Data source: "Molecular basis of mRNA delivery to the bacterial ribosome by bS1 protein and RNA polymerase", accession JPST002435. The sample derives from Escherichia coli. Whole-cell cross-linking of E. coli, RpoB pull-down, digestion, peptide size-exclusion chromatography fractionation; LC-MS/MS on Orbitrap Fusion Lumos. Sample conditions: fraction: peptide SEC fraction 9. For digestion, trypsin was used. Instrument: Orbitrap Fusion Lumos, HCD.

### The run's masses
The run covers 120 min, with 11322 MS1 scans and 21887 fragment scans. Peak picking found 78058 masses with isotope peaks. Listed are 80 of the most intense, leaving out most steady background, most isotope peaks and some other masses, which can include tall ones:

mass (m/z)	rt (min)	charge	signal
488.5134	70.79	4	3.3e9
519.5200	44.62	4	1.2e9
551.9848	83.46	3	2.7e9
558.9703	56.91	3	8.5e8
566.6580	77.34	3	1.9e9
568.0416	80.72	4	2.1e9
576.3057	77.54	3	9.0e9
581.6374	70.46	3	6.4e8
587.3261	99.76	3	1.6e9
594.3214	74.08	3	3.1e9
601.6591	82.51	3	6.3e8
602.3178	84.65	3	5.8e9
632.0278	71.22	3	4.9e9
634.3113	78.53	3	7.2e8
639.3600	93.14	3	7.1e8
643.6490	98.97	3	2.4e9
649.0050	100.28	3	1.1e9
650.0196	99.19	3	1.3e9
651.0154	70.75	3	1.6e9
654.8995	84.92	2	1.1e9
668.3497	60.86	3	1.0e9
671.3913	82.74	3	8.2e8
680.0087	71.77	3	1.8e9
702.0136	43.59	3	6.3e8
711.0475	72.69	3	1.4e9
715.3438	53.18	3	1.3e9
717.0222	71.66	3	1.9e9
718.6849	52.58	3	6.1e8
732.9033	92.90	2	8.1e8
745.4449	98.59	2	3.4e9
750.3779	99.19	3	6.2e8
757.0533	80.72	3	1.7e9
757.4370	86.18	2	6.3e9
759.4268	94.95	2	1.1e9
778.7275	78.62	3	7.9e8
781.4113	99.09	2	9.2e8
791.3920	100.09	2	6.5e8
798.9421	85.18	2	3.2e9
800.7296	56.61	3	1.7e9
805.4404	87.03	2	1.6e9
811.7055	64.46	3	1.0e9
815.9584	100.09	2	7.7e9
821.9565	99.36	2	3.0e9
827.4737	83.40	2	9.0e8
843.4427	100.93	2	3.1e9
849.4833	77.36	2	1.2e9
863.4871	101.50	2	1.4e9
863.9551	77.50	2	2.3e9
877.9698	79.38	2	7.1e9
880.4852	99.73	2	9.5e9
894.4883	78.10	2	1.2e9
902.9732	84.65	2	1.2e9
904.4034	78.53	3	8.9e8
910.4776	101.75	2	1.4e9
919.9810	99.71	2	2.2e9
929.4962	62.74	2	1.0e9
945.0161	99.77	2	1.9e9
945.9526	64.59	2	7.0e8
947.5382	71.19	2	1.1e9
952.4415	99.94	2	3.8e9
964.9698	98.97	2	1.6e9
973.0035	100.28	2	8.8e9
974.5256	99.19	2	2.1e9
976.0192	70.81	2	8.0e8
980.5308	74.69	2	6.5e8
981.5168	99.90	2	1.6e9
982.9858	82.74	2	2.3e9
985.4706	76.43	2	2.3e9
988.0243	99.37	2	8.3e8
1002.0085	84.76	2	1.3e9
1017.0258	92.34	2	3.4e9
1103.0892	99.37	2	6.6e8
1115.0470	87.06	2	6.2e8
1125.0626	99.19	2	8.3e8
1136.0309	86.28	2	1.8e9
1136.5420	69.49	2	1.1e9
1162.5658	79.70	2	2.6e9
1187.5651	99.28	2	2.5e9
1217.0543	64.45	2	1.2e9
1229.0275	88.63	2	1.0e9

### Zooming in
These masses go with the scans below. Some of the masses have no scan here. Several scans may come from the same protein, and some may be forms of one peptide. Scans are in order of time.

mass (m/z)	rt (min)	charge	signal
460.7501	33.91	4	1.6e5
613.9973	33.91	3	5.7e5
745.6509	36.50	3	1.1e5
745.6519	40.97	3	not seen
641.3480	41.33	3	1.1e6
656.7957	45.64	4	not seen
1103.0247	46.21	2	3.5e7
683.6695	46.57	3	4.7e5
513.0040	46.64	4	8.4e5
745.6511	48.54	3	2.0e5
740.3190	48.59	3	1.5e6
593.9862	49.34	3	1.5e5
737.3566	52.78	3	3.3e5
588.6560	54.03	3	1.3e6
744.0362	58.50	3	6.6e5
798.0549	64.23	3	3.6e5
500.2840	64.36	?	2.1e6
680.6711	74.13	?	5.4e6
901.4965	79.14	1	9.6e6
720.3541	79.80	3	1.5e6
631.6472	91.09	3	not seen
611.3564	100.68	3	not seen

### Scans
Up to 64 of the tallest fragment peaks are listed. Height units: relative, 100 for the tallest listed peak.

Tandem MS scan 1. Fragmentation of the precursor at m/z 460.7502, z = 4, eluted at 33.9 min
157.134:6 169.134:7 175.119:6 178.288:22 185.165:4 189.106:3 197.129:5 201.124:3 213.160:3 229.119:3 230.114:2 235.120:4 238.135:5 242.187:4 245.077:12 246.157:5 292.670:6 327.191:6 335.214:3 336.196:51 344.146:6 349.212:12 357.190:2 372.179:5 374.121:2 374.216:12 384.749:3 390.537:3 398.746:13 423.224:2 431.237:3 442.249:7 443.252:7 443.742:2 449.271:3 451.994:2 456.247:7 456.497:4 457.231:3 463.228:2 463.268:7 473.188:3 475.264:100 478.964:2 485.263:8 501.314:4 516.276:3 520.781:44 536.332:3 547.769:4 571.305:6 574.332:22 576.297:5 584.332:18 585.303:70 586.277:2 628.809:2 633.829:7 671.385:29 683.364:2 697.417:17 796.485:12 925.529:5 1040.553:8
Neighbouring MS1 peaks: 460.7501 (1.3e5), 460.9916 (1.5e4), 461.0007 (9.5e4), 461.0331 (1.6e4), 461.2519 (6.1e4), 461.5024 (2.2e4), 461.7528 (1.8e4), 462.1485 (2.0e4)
Interpretation: PHHIVIVEDEPVTQAR
Chance of being right: 99%
Other possibilities: none found
Source protein: TorCAD operon transcriptional regulatory protein TorR (torR, P58357)
Ion assignments:
- 169.134: PV-28 internal
- 175.119: y(1)
- 185.165: IV-28 internal
- 197.129: PV internal
- 201.124: VT internal
- 213.160: IV internal
- 229.119: VE internal
- 230.114: TQ internal
- 235.120: b(2)
- 238.135: y(4)(2+)
- 245.077: ED internal
- 246.157: y(2)
- 292.670: b(5)(2+)
- 327.191: y(6)-18(2+)
- 336.196: y(6)(2+)
- 344.146: VED internal
- 349.212: b(6)(2+)
- 357.190: y(3)-17
- 372.179: b(3)
- 374.121: EDE internal
- 374.216: y(3)
- 390.537: b(10)(3+)
- 398.746: b(7)(2+)
- 456.247: parent-18(4+)
- 456.497: parent-17(4+)
- 457.231: IVED internal
- 463.268: b(8)(2+)
- 473.188: VEDE internal
- 475.264: y(4)
- 485.263: b(4)
- 520.781: b(9)(2+)
- 574.332: y(5)
- 576.297: b(10)-18(2+)
- 584.332: b(5)
- 585.303: b(10)(2+)
- 633.829: b(11)(2+)
- 671.385: y(6)
- 683.364: b(12)(2+)
- 697.417: b(6)
- 796.485: b(7)
- 925.529: b(8)
- 1040.553: b(9)

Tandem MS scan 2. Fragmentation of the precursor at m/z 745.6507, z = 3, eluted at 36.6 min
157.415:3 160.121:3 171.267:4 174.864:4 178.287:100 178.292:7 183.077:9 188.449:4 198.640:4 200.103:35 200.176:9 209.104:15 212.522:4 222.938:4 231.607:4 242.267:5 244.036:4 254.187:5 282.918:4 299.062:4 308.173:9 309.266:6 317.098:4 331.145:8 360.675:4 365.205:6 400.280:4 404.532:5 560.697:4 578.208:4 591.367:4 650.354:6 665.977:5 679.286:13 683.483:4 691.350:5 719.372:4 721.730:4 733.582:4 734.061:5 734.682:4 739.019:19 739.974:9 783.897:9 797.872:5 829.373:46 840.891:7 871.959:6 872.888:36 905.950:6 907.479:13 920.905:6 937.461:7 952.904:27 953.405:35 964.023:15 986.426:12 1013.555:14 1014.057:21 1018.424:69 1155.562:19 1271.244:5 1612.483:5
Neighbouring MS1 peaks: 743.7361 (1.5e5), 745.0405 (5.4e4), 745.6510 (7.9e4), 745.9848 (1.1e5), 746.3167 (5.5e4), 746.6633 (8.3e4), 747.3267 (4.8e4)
Interpretation: AQMC(cam)SPEEM(ox)PHDVVTMNSR
Chance of being right: 90%
Other possibilities: none found
Source protein: Regulator of nucleoside diphosphate kinase (rnk, P0AFW6)
Ion assignments:
- 183.077: b(2)-17
- 200.103: b(2)
- 331.145: b(3)
- 578.208: b(5)
- 679.286: y(17)(3+)
- 739.974: parent-17(3+)
- 829.373: y(14)(2+)
- 840.891: y(15)-64(2+)
- 872.888: y(15)(2+)
- 920.905: y(16)-64(2+)
- 952.904: y(16)(2+)
- 953.405: y(16)(2+) M+1
- 986.426: y(17)-64(2+)
- 1018.424: y(17)(2+)
- 1155.562: y(10)

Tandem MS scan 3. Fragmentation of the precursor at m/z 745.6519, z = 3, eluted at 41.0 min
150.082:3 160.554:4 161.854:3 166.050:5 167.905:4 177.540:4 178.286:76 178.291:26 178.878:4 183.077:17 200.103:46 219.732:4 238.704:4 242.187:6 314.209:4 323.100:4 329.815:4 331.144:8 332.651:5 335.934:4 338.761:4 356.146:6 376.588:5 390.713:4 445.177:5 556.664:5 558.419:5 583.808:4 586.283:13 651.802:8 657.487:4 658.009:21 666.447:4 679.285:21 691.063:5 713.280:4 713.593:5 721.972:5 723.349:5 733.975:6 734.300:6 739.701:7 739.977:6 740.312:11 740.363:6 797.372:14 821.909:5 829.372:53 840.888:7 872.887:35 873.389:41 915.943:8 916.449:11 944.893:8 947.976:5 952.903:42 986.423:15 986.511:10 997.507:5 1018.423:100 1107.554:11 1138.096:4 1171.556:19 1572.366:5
The same precursor as scan 2, but 4 min later. A modification may sit on another residue here, which would move the fragments between the two sites. The peaks in common include scan 2's b(2), b(3), y(14)(2+), y(15)(2+), y(16)(2+), y(17)(2+) and y(17)(3+).
Interpretation: AQMC(cam)SPEEMPHDVVTM(ox)NSR
Chance of being right: 90%
Other possibilities: none found
Source protein: Regulator of nucleoside diphosphate kinase (rnk, P0AFW6)
Ion assignments:
- 183.077: b(2)-17
- 200.103: b(2)
- 331.144: b(3)
- 356.146: PEE internal
- 586.283: y(10)(2+)
- 651.802: y(11)(2+)
- 679.285: y(17)(3+)
- 721.972: y(18)(3+)
- 723.349: y(6)
- 739.977: parent-17(3+)
- 740.312: parent-17(3+) M+1
- 797.372: y(14)-64(2+)
- 829.372: y(14)(2+)
- 840.888: y(15)-64(2+)
- 872.887: y(15)(2+)
- 873.389: y(15)(2+) M+1
- 952.903: y(16)(2+)
- 986.423: y(17)-64(2+)
- 1018.423: y(17)(2+)
- 1107.554: y(10)-64
- 1171.556: y(10)

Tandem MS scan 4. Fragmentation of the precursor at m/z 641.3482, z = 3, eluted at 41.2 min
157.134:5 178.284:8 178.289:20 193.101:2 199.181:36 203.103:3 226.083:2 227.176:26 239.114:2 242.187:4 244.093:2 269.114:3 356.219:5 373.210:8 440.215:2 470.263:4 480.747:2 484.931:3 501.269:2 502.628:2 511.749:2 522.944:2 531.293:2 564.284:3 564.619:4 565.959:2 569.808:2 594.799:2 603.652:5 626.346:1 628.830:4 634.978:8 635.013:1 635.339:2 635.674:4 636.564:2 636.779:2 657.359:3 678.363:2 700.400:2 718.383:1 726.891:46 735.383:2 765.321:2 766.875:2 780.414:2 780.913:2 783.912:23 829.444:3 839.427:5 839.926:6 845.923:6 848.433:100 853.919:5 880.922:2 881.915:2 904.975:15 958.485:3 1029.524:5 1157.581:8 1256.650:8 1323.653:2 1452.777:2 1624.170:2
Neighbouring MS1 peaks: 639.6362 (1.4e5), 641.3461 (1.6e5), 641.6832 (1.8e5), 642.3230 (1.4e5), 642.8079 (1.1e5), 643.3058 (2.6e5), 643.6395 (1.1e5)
Interpretation: IIENPVVQAEEAKQPEK
Chance of being right: 99%
Other possibilities: none found
Source protein: GTPase Obg (obg, Q8X9K7) (or a close relative)
Ion assignments:
- 199.181: a(2)
- 226.083: EN-18 internal
- 227.176: b(2)
- 244.093: EN internal
- 356.219: b(3)
- 373.210: y(3)
- 440.215: ENPV internal
- 470.263: b(4)
- 501.269: y(4)
- 522.944: y(14)(3+)
- 565.959: y(15)(3+)
- 603.652: y(16)(3+)
- 628.830: y(11)(2+)
- 635.339: parent-18(3+)
- 635.674: parent-17(3+)
- 678.363: y(12)(2+)
- 700.400: y(6)
- 718.383: y(13)-17(2+)
- 726.891: y(13)(2+)
- 783.912: y(14)(2+)
- 829.444: y(7)
- 839.427: y(15)-18(2+)
- 839.926: y(15)-17(2+)
- 848.433: y(15)(2+)
- 904.975: y(16)(2+)
- 958.485: y(8)
- 1029.524: y(9)
- 1157.581: y(10)
- 1256.650: y(11)
- 1452.777: y(13)

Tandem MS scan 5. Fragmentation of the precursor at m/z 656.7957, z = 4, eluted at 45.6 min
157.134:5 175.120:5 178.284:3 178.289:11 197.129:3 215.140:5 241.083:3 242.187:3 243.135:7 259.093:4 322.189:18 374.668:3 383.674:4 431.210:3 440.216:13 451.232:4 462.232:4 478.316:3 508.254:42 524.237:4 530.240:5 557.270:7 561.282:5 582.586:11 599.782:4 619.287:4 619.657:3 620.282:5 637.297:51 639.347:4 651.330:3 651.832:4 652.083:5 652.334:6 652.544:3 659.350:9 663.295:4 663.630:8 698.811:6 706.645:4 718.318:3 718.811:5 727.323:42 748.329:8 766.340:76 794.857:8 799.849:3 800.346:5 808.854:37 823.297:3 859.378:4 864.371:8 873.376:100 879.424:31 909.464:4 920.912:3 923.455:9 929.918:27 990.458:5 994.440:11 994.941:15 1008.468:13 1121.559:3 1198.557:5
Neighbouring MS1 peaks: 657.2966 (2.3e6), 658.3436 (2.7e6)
Interpretation: KLHVC(cam)GNNPTC(cam)DGYEIEEGEFR
Chance of being right: 99%
Other possibilities: none found
Source protein: DNA topoisomerase 1 (topA, P06612)
Ion assignments:
- 175.120: y(1)
- 215.140: EI-28 internal
- 241.083: EE-18 internal
- 242.187: b(2)
- 243.135: EI internal
- 259.093: EE internal
- 322.189: y(2)
- 374.668: y(6)-18(2+)
- 383.674: y(6)(2+)
- 431.210: y(7)-18(2+)
- 440.216: y(7)(2+)
- 451.232: y(3)
- 462.232: b(8)(2+)
- 478.316: b(4)
- 508.254: y(4)
- 561.282: b(10)(2+)
- 582.586: b(15)(3+)
- 619.287: y(5)-18
- 620.282: b(16)(3+)
- 637.297: y(5)
- 652.544: parent-17(4+)
- 663.295: b(17)(3+)
- 663.630: b(17)(3+) M+1
- 698.811: b(12)(2+)
- 718.318: b(13)-18(2+)
- 718.811: b(13)-17(2+)
- 727.323: b(13)(2+)
- 748.329: y(6)-18
- 766.340: y(6)
- 799.849: b(14)-18(2+)
- 800.346: b(14)-17(2+)
- 808.854: b(14)(2+)
- 864.371: b(15)-18(2+)
- 873.376: b(15)(2+)
- 879.424: y(7)
- 920.912: b(16)-18(2+)
- 923.455: b(8)
- 929.918: b(16)(2+)
- 990.458: y(8)-18
- 994.440: b(17)(2+)
- 994.941: b(17)(2+) M+1
- 1008.468: y(8)
- 1121.559: b(10)

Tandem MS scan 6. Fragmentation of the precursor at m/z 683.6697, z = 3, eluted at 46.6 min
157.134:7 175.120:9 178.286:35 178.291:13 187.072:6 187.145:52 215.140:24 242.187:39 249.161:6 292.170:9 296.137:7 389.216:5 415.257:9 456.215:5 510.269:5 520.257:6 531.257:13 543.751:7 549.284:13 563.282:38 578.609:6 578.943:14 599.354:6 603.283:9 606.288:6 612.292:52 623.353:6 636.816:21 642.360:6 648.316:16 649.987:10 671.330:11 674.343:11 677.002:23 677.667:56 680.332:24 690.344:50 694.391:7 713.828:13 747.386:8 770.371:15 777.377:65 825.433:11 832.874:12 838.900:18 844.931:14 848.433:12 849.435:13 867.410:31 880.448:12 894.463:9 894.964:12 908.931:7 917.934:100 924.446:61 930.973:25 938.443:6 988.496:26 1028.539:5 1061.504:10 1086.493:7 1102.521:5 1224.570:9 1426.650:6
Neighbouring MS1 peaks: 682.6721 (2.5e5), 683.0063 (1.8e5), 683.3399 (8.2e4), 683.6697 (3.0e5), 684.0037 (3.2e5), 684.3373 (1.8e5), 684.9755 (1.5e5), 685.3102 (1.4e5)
Interpretation: TLTGHLAMYHFSPTETSR
Chance of being right: 99%
Other possibilities: none found
Source protein: UDP-N-acetylglucosamine 2-epimerase (wecB, Q8XAR8)
Ion assignments:
- 175.120: y(1)
- 187.145: a(2)
- 215.140: b(2)
- 296.137: TGH internal
- 510.269: b(5)
- 531.257: y(9)(2+)
- 563.282: b(10)(2+)
- 578.609: y(15)(3+)
- 612.292: y(16)(3+)
- 623.353: b(6)
- 636.816: b(11)(2+)
- 649.987: y(17)(3+)
- 671.330: b(12)-18(2+)
- 677.667: parent-18(3+)
- 680.332: b(12)(2+)
- 690.344: y(6)
- 694.391: b(7)
- 713.828: y(12)(2+)
- 770.371: y(13)(2+)
- 777.377: y(7)
- 825.433: b(8)
- 838.900: y(14)(2+)
- 867.410: y(15)(2+)
- 908.931: y(16)-18(2+)
- 917.934: y(16)(2+)
- 924.446: y(8)
- 988.496: b(9)
- 1061.504: y(9)
- 1224.570: y(10)
- 1426.650: y(12)

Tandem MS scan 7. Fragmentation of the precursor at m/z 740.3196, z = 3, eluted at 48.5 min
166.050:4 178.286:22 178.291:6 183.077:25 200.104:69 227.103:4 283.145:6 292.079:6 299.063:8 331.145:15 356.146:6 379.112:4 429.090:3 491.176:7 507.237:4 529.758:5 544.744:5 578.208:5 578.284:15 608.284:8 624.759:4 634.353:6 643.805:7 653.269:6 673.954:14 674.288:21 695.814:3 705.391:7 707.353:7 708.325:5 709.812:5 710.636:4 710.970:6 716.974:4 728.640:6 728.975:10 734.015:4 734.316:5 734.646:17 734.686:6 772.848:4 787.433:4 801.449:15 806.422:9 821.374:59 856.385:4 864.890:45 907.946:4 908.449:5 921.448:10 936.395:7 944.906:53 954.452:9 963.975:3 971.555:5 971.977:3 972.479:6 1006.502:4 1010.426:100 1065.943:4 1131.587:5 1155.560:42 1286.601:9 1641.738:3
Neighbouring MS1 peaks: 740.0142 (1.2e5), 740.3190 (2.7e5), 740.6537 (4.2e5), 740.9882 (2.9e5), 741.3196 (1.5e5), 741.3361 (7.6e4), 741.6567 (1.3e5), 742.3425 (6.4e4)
Compared with scan 2, the neutral mass is about 15.99 Da lighter. The peaks in common include scan 2's b(2), b(3), b(5) and y(10). Shifted by that mass, divided by the ion's charge: that scan's y(14)(2+) to 821.374, y(15)(2+) to 864.890, y(16)(2+) to 944.906, y(17)(2+) to 1010.426, y(17)(3+) to 673.954.
Interpretation: AQMC(cam)SPEEMPHDVVTMNSR
Chance of being right: 99%
Other possibilities: none found
Source protein: Regulator of nucleoside diphosphate kinase (rnk, P0AFW6)
Ion assignments:
- 183.077: b(2)-17
- 200.104: b(2)
- 227.103: PE internal
- 292.079: MC(cam) internal
- 331.145: b(3)
- 356.146: PEE internal
- 379.112: MC(cam)S internal
- 491.176: b(4)
- 507.237: y(4)
- 529.758: y(9)(2+)
- 578.208: b(5)
- 578.284: y(10)(2+)
- 608.284: y(5)
- 643.805: y(11)(2+)
- 673.954: y(17)(3+)
- 674.288: y(17)(3+) M+1
- 707.353: y(6)
- 708.325: y(12)(2+)
- 734.316: parent-18(3+)
- 734.646: parent-17(3+)
- 772.848: y(13)(2+)
- 806.422: y(7)
- 821.374: y(14)(2+)
- 856.385: y(15)-17(2+)
- 864.890: y(15)(2+)
- 921.448: y(8)
- 936.395: y(16)-17(2+)
- 944.906: y(16)(2+)
- 1010.426: y(17)(2+)
- 1065.943: y(18)-17(2+)
- 1155.560: y(10)
- 1286.601: y(11)
- 1641.738: y(14)

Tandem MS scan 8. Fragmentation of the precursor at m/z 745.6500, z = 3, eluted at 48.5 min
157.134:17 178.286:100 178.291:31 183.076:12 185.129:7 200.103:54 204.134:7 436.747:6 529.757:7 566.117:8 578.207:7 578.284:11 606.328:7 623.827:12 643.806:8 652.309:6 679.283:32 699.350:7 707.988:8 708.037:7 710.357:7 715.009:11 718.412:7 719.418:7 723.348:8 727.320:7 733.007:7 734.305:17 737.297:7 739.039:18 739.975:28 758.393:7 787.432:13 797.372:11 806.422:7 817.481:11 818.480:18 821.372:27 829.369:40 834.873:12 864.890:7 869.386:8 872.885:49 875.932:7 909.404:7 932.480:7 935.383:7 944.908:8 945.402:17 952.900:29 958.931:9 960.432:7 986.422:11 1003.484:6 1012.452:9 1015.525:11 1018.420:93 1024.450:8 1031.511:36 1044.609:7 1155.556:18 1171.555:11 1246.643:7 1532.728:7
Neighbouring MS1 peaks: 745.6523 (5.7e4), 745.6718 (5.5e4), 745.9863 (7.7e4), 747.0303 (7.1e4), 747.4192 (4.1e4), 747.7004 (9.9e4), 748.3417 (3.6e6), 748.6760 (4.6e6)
Same precursor as scan 2, but 12 min later. The peaks in common include scan 2's b(2), b(5), y(10), y(14)(2+), y(15)(2+), y(16)(2+), y(17)(2+) and y(17)(3+).
Interpretation: AQMC(cam)SPEEM(ox)PHDVVTMNSR
Chance of being right: 85%
Other possibilities: none found
Source protein: Regulator of nucleoside diphosphate kinase (rnk, P0AFW6)
Ion assignments:
- 183.076: b(2)-17
- 200.103: b(2)
- 529.757: y(9)(2+)
- 578.207: b(5)
- 578.284: y(10)(2+)
- 679.283: y(17)(3+)
- 737.297: PEEM(ox)PH internal
- 739.975: parent-17(3+)
- 797.372: y(14)-64(2+)
- 806.422: y(7)
- 829.369: y(14)(2+)
- 872.885: y(15)(2+)
- 952.900: y(16)(2+)
- 986.422: y(17)-64(2+)
- 1018.420: y(17)(2+)
- 1155.556: y(10)

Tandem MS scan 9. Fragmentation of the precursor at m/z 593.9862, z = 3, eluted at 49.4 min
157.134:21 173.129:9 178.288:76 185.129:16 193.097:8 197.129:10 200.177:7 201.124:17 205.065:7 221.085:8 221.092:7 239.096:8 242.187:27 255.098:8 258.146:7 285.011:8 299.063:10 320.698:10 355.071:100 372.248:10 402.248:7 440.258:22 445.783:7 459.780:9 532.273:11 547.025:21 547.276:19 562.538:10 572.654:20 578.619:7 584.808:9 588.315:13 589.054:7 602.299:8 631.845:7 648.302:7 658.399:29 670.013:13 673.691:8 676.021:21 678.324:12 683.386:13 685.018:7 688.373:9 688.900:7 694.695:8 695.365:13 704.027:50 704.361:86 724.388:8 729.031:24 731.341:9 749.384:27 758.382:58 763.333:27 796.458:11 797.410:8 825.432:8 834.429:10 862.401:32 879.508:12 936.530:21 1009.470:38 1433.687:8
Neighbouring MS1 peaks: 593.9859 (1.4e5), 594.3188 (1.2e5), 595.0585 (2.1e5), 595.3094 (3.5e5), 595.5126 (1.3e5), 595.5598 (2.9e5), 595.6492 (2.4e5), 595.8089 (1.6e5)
Interpretation: M(ox)GAQVVELGPVNATIHK
Chance of being right: 90%
Other possibilities: none found
Source protein: Succinyl-diaminopimelate desuccinylase (dapE, Q8XBE0)
Ion assignments:
- 205.065: b(2)
- 440.258: y(8)(2+)
- 572.654: parent-64(3+)
- 588.315: parent-17(3+)
- 602.299: b(6)
- 683.386: y(6)
- 688.900: y(13)(2+)
- 731.341: b(7)
- 879.508: y(8)
- 936.530: y(9)

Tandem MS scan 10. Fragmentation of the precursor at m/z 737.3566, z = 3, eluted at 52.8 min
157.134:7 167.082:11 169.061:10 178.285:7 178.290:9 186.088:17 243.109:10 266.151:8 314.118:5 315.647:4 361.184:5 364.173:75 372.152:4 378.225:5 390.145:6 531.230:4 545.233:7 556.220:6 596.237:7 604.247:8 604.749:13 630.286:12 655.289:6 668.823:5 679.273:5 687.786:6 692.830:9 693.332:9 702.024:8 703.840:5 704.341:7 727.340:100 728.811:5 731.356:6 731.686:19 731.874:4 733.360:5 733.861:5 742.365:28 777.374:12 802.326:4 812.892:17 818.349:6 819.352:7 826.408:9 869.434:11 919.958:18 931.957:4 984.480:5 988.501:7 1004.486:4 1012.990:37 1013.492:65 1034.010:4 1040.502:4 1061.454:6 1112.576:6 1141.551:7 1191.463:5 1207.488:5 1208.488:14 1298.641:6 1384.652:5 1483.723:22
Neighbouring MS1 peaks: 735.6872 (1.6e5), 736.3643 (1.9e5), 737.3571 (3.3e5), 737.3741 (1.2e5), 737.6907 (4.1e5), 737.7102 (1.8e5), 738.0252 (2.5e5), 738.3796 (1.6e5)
Interpretation: GQGETLAFAGHTDVVPPGDADR
Chance of being right: 99%
Other possibilities: none found
Source protein: Succinyl-diaminopimelate desuccinylase (dapE, Q8XBE0)
Ion assignments:
- 169.061: b(2)-17
- 186.088: b(2)
- 243.109: b(3)
- 315.647: y(6)(2+)
- 361.184: y(3)
- 364.173: y(7)(2+)
- 372.152: b(4)
- 630.286: y(6)
- 692.830: b(14)(2+)
- 693.332: b(14)(2+) M+1
- 703.840: y(14)(2+)
- 704.341: y(14)(2+) M+1
- 727.340: y(7)
- 731.356: parent-18(3+)
- 731.686: parent-17(3+)
- 733.360: b(15)-18(2+)
- 733.861: b(15)-18(2+) M+1
- 742.365: b(15)(2+)
- 777.374: y(15)(2+)
- 812.892: y(16)(2+)
- 826.408: y(8)
- 869.434: y(17)(2+)
- 919.958: y(18)(2+)
- 984.480: y(19)(2+)
- 1004.486: y(20)-17(2+)
- 1012.990: y(20)(2+)
- 1013.492: y(20)(2+) M+1
- 1040.502: y(10)
- 1141.551: y(11)
- 1384.652: b(14)
- 1483.723: b(15)

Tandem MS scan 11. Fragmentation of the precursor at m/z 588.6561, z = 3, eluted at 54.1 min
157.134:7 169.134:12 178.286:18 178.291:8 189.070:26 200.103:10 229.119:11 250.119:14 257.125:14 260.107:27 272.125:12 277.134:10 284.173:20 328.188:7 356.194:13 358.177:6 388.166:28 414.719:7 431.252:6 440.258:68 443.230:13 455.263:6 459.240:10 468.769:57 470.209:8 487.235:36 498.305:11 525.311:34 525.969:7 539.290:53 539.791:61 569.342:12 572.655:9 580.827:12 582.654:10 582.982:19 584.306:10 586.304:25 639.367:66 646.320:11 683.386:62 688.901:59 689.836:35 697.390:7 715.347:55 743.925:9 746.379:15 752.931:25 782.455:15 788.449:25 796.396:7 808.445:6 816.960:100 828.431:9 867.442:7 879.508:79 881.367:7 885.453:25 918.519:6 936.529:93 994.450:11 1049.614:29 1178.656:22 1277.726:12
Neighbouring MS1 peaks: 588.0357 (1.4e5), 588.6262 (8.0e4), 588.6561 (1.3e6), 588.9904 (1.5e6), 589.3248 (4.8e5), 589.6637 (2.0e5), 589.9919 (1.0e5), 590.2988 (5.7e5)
Relative to scan 9, this peptide measures about 15.99 Da lighter. The peaks in common include that scan's y(6), y(8), y(8)(2+), y(9) and y(13)(2+). Shifted by that mass: that scan's b(2) to 189.070, b(6) to 586.304, b(7) to 715.347.
Interpretation: MGAQVVELGPVNATIHK
Chance of being right: 99%
Other possibilities: none found
Source protein: Succinyl-diaminopimelate desuccinylase (dapE, Q8XBE0)
Ion assignments:
- 189.070: b(2)
- 200.103: AQ internal
- 229.119: VE internal
- 257.125: GAQ internal
- 260.107: b(3)
- 284.173: y(2)
- 328.188: VVE internal
- 356.194: GAQV internal
- 388.166: b(4)
- 431.252: y(8)-18(2+)
- 440.258: y(8)(2+)
- 459.240: a(5)
- 468.769: y(9)(2+)
- 470.209: b(5)-17
- 487.235: b(5)
- 498.305: y(4)
- 525.311: y(10)(2+)
- 525.969: y(15)(3+)
- 569.342: y(5)
- 580.827: y(11)-18(2+)
- 582.654: parent-18(3+)
- 582.982: parent-17(3+)
- 586.304: b(6)
- 639.367: y(12)(2+)
- 683.386: y(6)
- 688.901: y(13)(2+)
- 715.347: b(7)
- 743.925: y(14)-18(2+)
- 752.931: y(14)(2+)
- 782.455: y(7)
- 788.449: y(15)(2+)
- 808.445: y(16)-17(2+)
- 816.960: y(16)(2+)
- 828.431: b(8)
- 867.442: b(9)-18
- 879.508: y(8)
- 885.453: b(9)
- 918.519: y(9)-18
- 936.529: y(9)
- 1049.614: y(10)
- 1178.656: y(11)
- 1277.726: y(12)

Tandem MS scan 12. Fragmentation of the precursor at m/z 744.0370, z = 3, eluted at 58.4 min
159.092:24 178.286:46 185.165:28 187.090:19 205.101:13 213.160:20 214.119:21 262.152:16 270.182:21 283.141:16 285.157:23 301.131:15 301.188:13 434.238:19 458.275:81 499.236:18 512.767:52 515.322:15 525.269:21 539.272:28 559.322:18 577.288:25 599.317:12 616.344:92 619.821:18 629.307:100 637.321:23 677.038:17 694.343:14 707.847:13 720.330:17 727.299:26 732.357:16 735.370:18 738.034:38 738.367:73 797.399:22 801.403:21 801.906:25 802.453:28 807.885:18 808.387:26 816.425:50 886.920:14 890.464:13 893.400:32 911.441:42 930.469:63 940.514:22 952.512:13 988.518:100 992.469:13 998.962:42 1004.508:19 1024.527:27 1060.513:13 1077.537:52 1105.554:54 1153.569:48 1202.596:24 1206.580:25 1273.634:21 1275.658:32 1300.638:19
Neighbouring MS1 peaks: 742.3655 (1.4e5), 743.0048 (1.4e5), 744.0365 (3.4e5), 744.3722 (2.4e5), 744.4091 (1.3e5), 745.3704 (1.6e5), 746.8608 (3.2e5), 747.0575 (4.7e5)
Interpretation: HYSIQPANLEFNAEGTPVSR
Chance of being right: 99%
Other possibilities: none found
Source protein: tRNA 5-methylaminomethyl-2-thiouridine biosynthesis bifunctional protein MnmC (mnmC, P77182)
Ion assignments:
- 262.152: y(2)
- 283.141: PAN internal
- 301.131: b(2)
- 458.275: y(4)
- 512.767: b(9)(2+)
- 525.269: PANLE internal
- 539.272: y(10)(2+)
- 559.322: y(5)
- 577.288: b(10)(2+)
- 599.317: y(6)-17
- 616.344: y(6)
- 629.307: b(5)
- 707.847: b(12)(2+)
- 738.034: parent-18(3+)
- 738.367: parent-17(3+)
- 797.399: b(7)
- 801.403: y(15)(2+)
- 801.906: y(15)(2+) M+1
- 807.885: b(14)(2+)
- 808.387: b(14)(2+) M+1
- 816.425: y(8)
- 886.920: b(16)(2+)
- 911.441: b(8)
- 930.469: y(9)
- 1024.527: b(9)
- 1060.513: y(10)-17
- 1077.537: y(10)
- 1153.569: b(10)
- 1206.580: y(11)
- 1300.638: b(11)

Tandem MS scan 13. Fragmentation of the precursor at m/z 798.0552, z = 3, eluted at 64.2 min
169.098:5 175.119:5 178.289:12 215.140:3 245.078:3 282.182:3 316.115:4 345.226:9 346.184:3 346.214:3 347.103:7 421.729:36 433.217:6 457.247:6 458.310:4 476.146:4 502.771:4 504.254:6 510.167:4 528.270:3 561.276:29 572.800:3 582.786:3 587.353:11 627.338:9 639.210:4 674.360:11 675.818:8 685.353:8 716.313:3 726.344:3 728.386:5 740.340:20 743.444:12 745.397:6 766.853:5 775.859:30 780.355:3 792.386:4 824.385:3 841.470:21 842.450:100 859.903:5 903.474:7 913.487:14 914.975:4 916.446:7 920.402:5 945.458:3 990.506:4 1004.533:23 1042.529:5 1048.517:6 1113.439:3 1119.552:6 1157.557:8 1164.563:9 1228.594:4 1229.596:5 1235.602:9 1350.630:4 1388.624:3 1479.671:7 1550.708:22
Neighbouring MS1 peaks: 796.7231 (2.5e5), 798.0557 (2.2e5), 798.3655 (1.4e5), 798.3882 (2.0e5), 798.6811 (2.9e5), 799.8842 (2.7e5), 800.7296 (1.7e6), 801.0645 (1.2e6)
Interpretation: RGWQVTLYC(cam)ADEAPALGASGNR
Chance of being right: 99%
Other possibilities: none found
Source protein: tRNA 5-methylaminomethyl-2-thiouridine biosynthesis bifunctional protein MnmC (mnmC, P77182)
Ion assignments:
- 169.098: AP internal
- 175.119: y(1)
- 215.140: TL internal
- 245.078: DE internal
- 282.182: PAL internal
- 316.115: ADE internal
- 346.184: y(3)
- 347.103: C(cam)AD internal
- 421.729: y(9)(2+)
- 433.217: y(4)
- 457.247: y(10)(2+)
- 476.146: C(cam)ADE internal
- 502.771: b(8)(2+)
- 504.254: y(5)
- 510.167: YC(cam)AD internal
- 528.270: b(4)
- 561.276: y(6)
- 582.786: b(9)(2+)
- 627.338: b(5)
- 674.360: y(7)
- 675.818: b(11)(2+)
- 728.386: b(6)
- 740.340: b(12)(2+)
- 745.397: y(8)
- 766.853: b(13)-18(2+)
- 775.859: b(13)(2+)
- 792.386: parent-17(3+)
- 824.385: b(14)(2+)
- 841.470: b(7)
- 842.450: y(9)
- 859.903: b(15)(2+)
- 913.487: y(10)
- 916.446: b(16)(2+)
- 1004.533: b(8)
- 1042.529: y(11)
- 1157.557: y(12)
- 1164.563: b(9)
- 1228.594: y(13)
- 1229.596: y(13) M+1
- 1235.602: b(10)
- 1350.630: b(11)
- 1388.624: y(14)
- 1479.671: b(12)
- 1550.708: b(13)

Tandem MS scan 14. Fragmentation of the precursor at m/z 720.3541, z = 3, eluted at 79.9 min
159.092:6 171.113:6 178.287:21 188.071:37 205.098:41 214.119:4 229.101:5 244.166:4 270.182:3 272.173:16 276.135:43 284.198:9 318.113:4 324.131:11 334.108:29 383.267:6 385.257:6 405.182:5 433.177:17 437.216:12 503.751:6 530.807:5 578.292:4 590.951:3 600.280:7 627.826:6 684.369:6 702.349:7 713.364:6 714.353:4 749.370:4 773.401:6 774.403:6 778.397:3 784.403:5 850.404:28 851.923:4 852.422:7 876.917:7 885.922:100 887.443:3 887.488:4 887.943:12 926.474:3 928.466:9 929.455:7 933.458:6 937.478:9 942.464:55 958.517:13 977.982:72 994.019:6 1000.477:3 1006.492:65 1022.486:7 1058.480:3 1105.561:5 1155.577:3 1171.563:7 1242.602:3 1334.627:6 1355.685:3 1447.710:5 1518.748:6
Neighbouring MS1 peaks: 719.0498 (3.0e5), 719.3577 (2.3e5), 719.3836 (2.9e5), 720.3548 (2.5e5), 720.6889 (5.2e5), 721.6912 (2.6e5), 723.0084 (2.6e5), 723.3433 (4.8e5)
Interpretation: ADHIYLATDLDREGEAIAW
Chance of being right: 99%
Other possibilities: none found
Source protein: DNA topoisomerase 1 (topA, P06612)
Ion assignments:
- 159.092: imm W
- 205.098: y(1)
- 276.135: y(2)
- 324.131: b(3)
- 437.216: b(4)
- 600.280: b(5)
- 713.364: b(6)
- 714.353: parent-18(3+)
- 784.403: b(7)
- 850.404: b(15)(2+)
- 876.917: b(16)-18(2+)
- 885.922: b(16)(2+)
- 933.458: b(17)-18(2+)
- 942.464: b(17)(2+)
- 977.982: b(18)(2+)
- 1000.477: b(9)

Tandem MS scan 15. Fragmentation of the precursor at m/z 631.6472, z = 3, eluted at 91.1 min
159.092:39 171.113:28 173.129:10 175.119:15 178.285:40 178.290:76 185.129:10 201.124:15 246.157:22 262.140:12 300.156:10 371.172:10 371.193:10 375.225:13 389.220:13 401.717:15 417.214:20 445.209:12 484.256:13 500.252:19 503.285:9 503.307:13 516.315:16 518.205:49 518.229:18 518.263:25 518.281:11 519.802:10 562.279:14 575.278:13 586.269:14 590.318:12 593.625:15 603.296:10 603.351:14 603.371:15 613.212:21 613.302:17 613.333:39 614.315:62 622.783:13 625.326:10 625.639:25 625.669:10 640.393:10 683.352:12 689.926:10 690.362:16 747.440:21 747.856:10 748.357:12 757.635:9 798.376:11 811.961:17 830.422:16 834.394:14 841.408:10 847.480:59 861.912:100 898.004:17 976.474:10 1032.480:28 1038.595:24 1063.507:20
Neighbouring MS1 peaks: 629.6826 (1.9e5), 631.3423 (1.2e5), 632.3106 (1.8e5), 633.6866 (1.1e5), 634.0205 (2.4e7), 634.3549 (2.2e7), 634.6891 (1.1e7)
Interpretation: unassigned

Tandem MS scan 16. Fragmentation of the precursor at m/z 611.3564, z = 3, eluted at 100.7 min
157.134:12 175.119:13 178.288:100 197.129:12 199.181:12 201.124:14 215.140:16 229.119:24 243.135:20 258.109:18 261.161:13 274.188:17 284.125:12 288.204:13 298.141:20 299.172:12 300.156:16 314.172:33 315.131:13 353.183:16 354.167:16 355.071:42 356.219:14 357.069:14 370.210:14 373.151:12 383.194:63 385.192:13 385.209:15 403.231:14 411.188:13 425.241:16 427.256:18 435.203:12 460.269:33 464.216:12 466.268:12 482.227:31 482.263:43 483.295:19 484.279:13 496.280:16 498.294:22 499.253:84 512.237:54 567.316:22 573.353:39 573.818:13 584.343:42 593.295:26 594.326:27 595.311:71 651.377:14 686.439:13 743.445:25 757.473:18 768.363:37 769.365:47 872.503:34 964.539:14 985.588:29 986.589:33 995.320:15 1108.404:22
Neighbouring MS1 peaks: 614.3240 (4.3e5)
Interpretation: IFITGNTVIDALLWVR picked at isotope +1
Chance of being right: 99%
Other possibilities: none found
Source protein: UDP-N-acetylglucosamine 2-epimerase (wecB, Q8XAR8)
Ion assignments:
- 175.119: y(1)
- 261.161: b(2)
- 274.188: y(2)
- 460.269: y(3)
- 573.353: y(4)
- 686.439: y(5)
- 757.473: y(6)
- 872.503: y(7)
- 985.588: y(8)
- 986.589: y(8) M+1

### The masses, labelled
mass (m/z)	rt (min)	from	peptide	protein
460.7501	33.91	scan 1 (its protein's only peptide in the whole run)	PHHIVIVEDEPVTQAR	torR (rests on one peptide)
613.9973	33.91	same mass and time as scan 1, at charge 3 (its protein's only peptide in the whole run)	PHHIVIVEDEPVTQAR	torR (rests on one peptide)
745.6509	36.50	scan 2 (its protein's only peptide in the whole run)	AQMC(cam)SPEEM(ox)PHDVVTMNSR	rnk (rests on one peptide)
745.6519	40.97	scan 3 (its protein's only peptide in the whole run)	AQMC(cam)SPEEMPHDVVTM(ox)NSR	rnk (rests on one peptide)
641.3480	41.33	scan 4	IIENPVVQAEEAKQPEK	obg (or a close relative)
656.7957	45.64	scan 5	KLHVC(cam)GNNPTC(cam)DGYEIEEGEFR	topA
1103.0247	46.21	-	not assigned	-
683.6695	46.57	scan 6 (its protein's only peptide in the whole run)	TLTGHLAMYHFSPTETSR	wecB (rests on one peptide)
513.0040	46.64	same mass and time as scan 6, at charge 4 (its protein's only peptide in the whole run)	TLTGHLAMYHFSPTETSR	wecB (rests on one peptide)
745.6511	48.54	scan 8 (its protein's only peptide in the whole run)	AQMC(cam)SPEEM(ox)PHDVVTMNSR	rnk (rests on one peptide)
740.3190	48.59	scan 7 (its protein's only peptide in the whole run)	AQMC(cam)SPEEMPHDVVTMNSR	rnk (rests on one peptide)
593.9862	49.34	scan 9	M(ox)GAQVVELGPVNATIHK	dapE
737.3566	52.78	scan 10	GQGETLAFAGHTDVVPPGDADR	dapE
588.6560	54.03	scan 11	MGAQVVELGPVNATIHK	dapE
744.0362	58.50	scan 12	HYSIQPANLEFNAEGTPVSR	mnmC
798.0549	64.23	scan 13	RGWQVTLYC(cam)ADEAPALGASGNR	mnmC
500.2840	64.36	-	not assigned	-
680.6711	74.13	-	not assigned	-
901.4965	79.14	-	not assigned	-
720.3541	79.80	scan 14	ADHIYLATDLDREGEAIAW	topA
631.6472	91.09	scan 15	not assigned	-
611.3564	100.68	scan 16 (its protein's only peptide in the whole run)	IFITGNTVIDALLWVR picked at isotope +1	wecB (rests on one peptide)

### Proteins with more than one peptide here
- Scans 5 and 14: 2 peptides of DNA topoisomerase 1 (topA, P06612). These scans cover residues 103-121 and 679-700 of its 865 residues.
- Scans 6 and 16: 2 peptides of UDP-N-acetylglucosamine 2-epimerase (wecB, Q8XAR8). These scans cover residues 136-153 and 166-181 of its 376 residues.
- Scans 9, 10 and 11: 2 peptides of Succinyl-diaminopimelate desuccinylase (dapE, Q8XBE0). These scans cover residues 56-77 and 333-349 of its 375 residues.
- Scans 12 and 13: 2 peptides of tRNA 5-methylaminomethyl-2-thiouridine biosynthesis bifunctional protein MnmC (mnmC, P77182). These scans cover residues 3-22 and 286-307 of its 668 residues.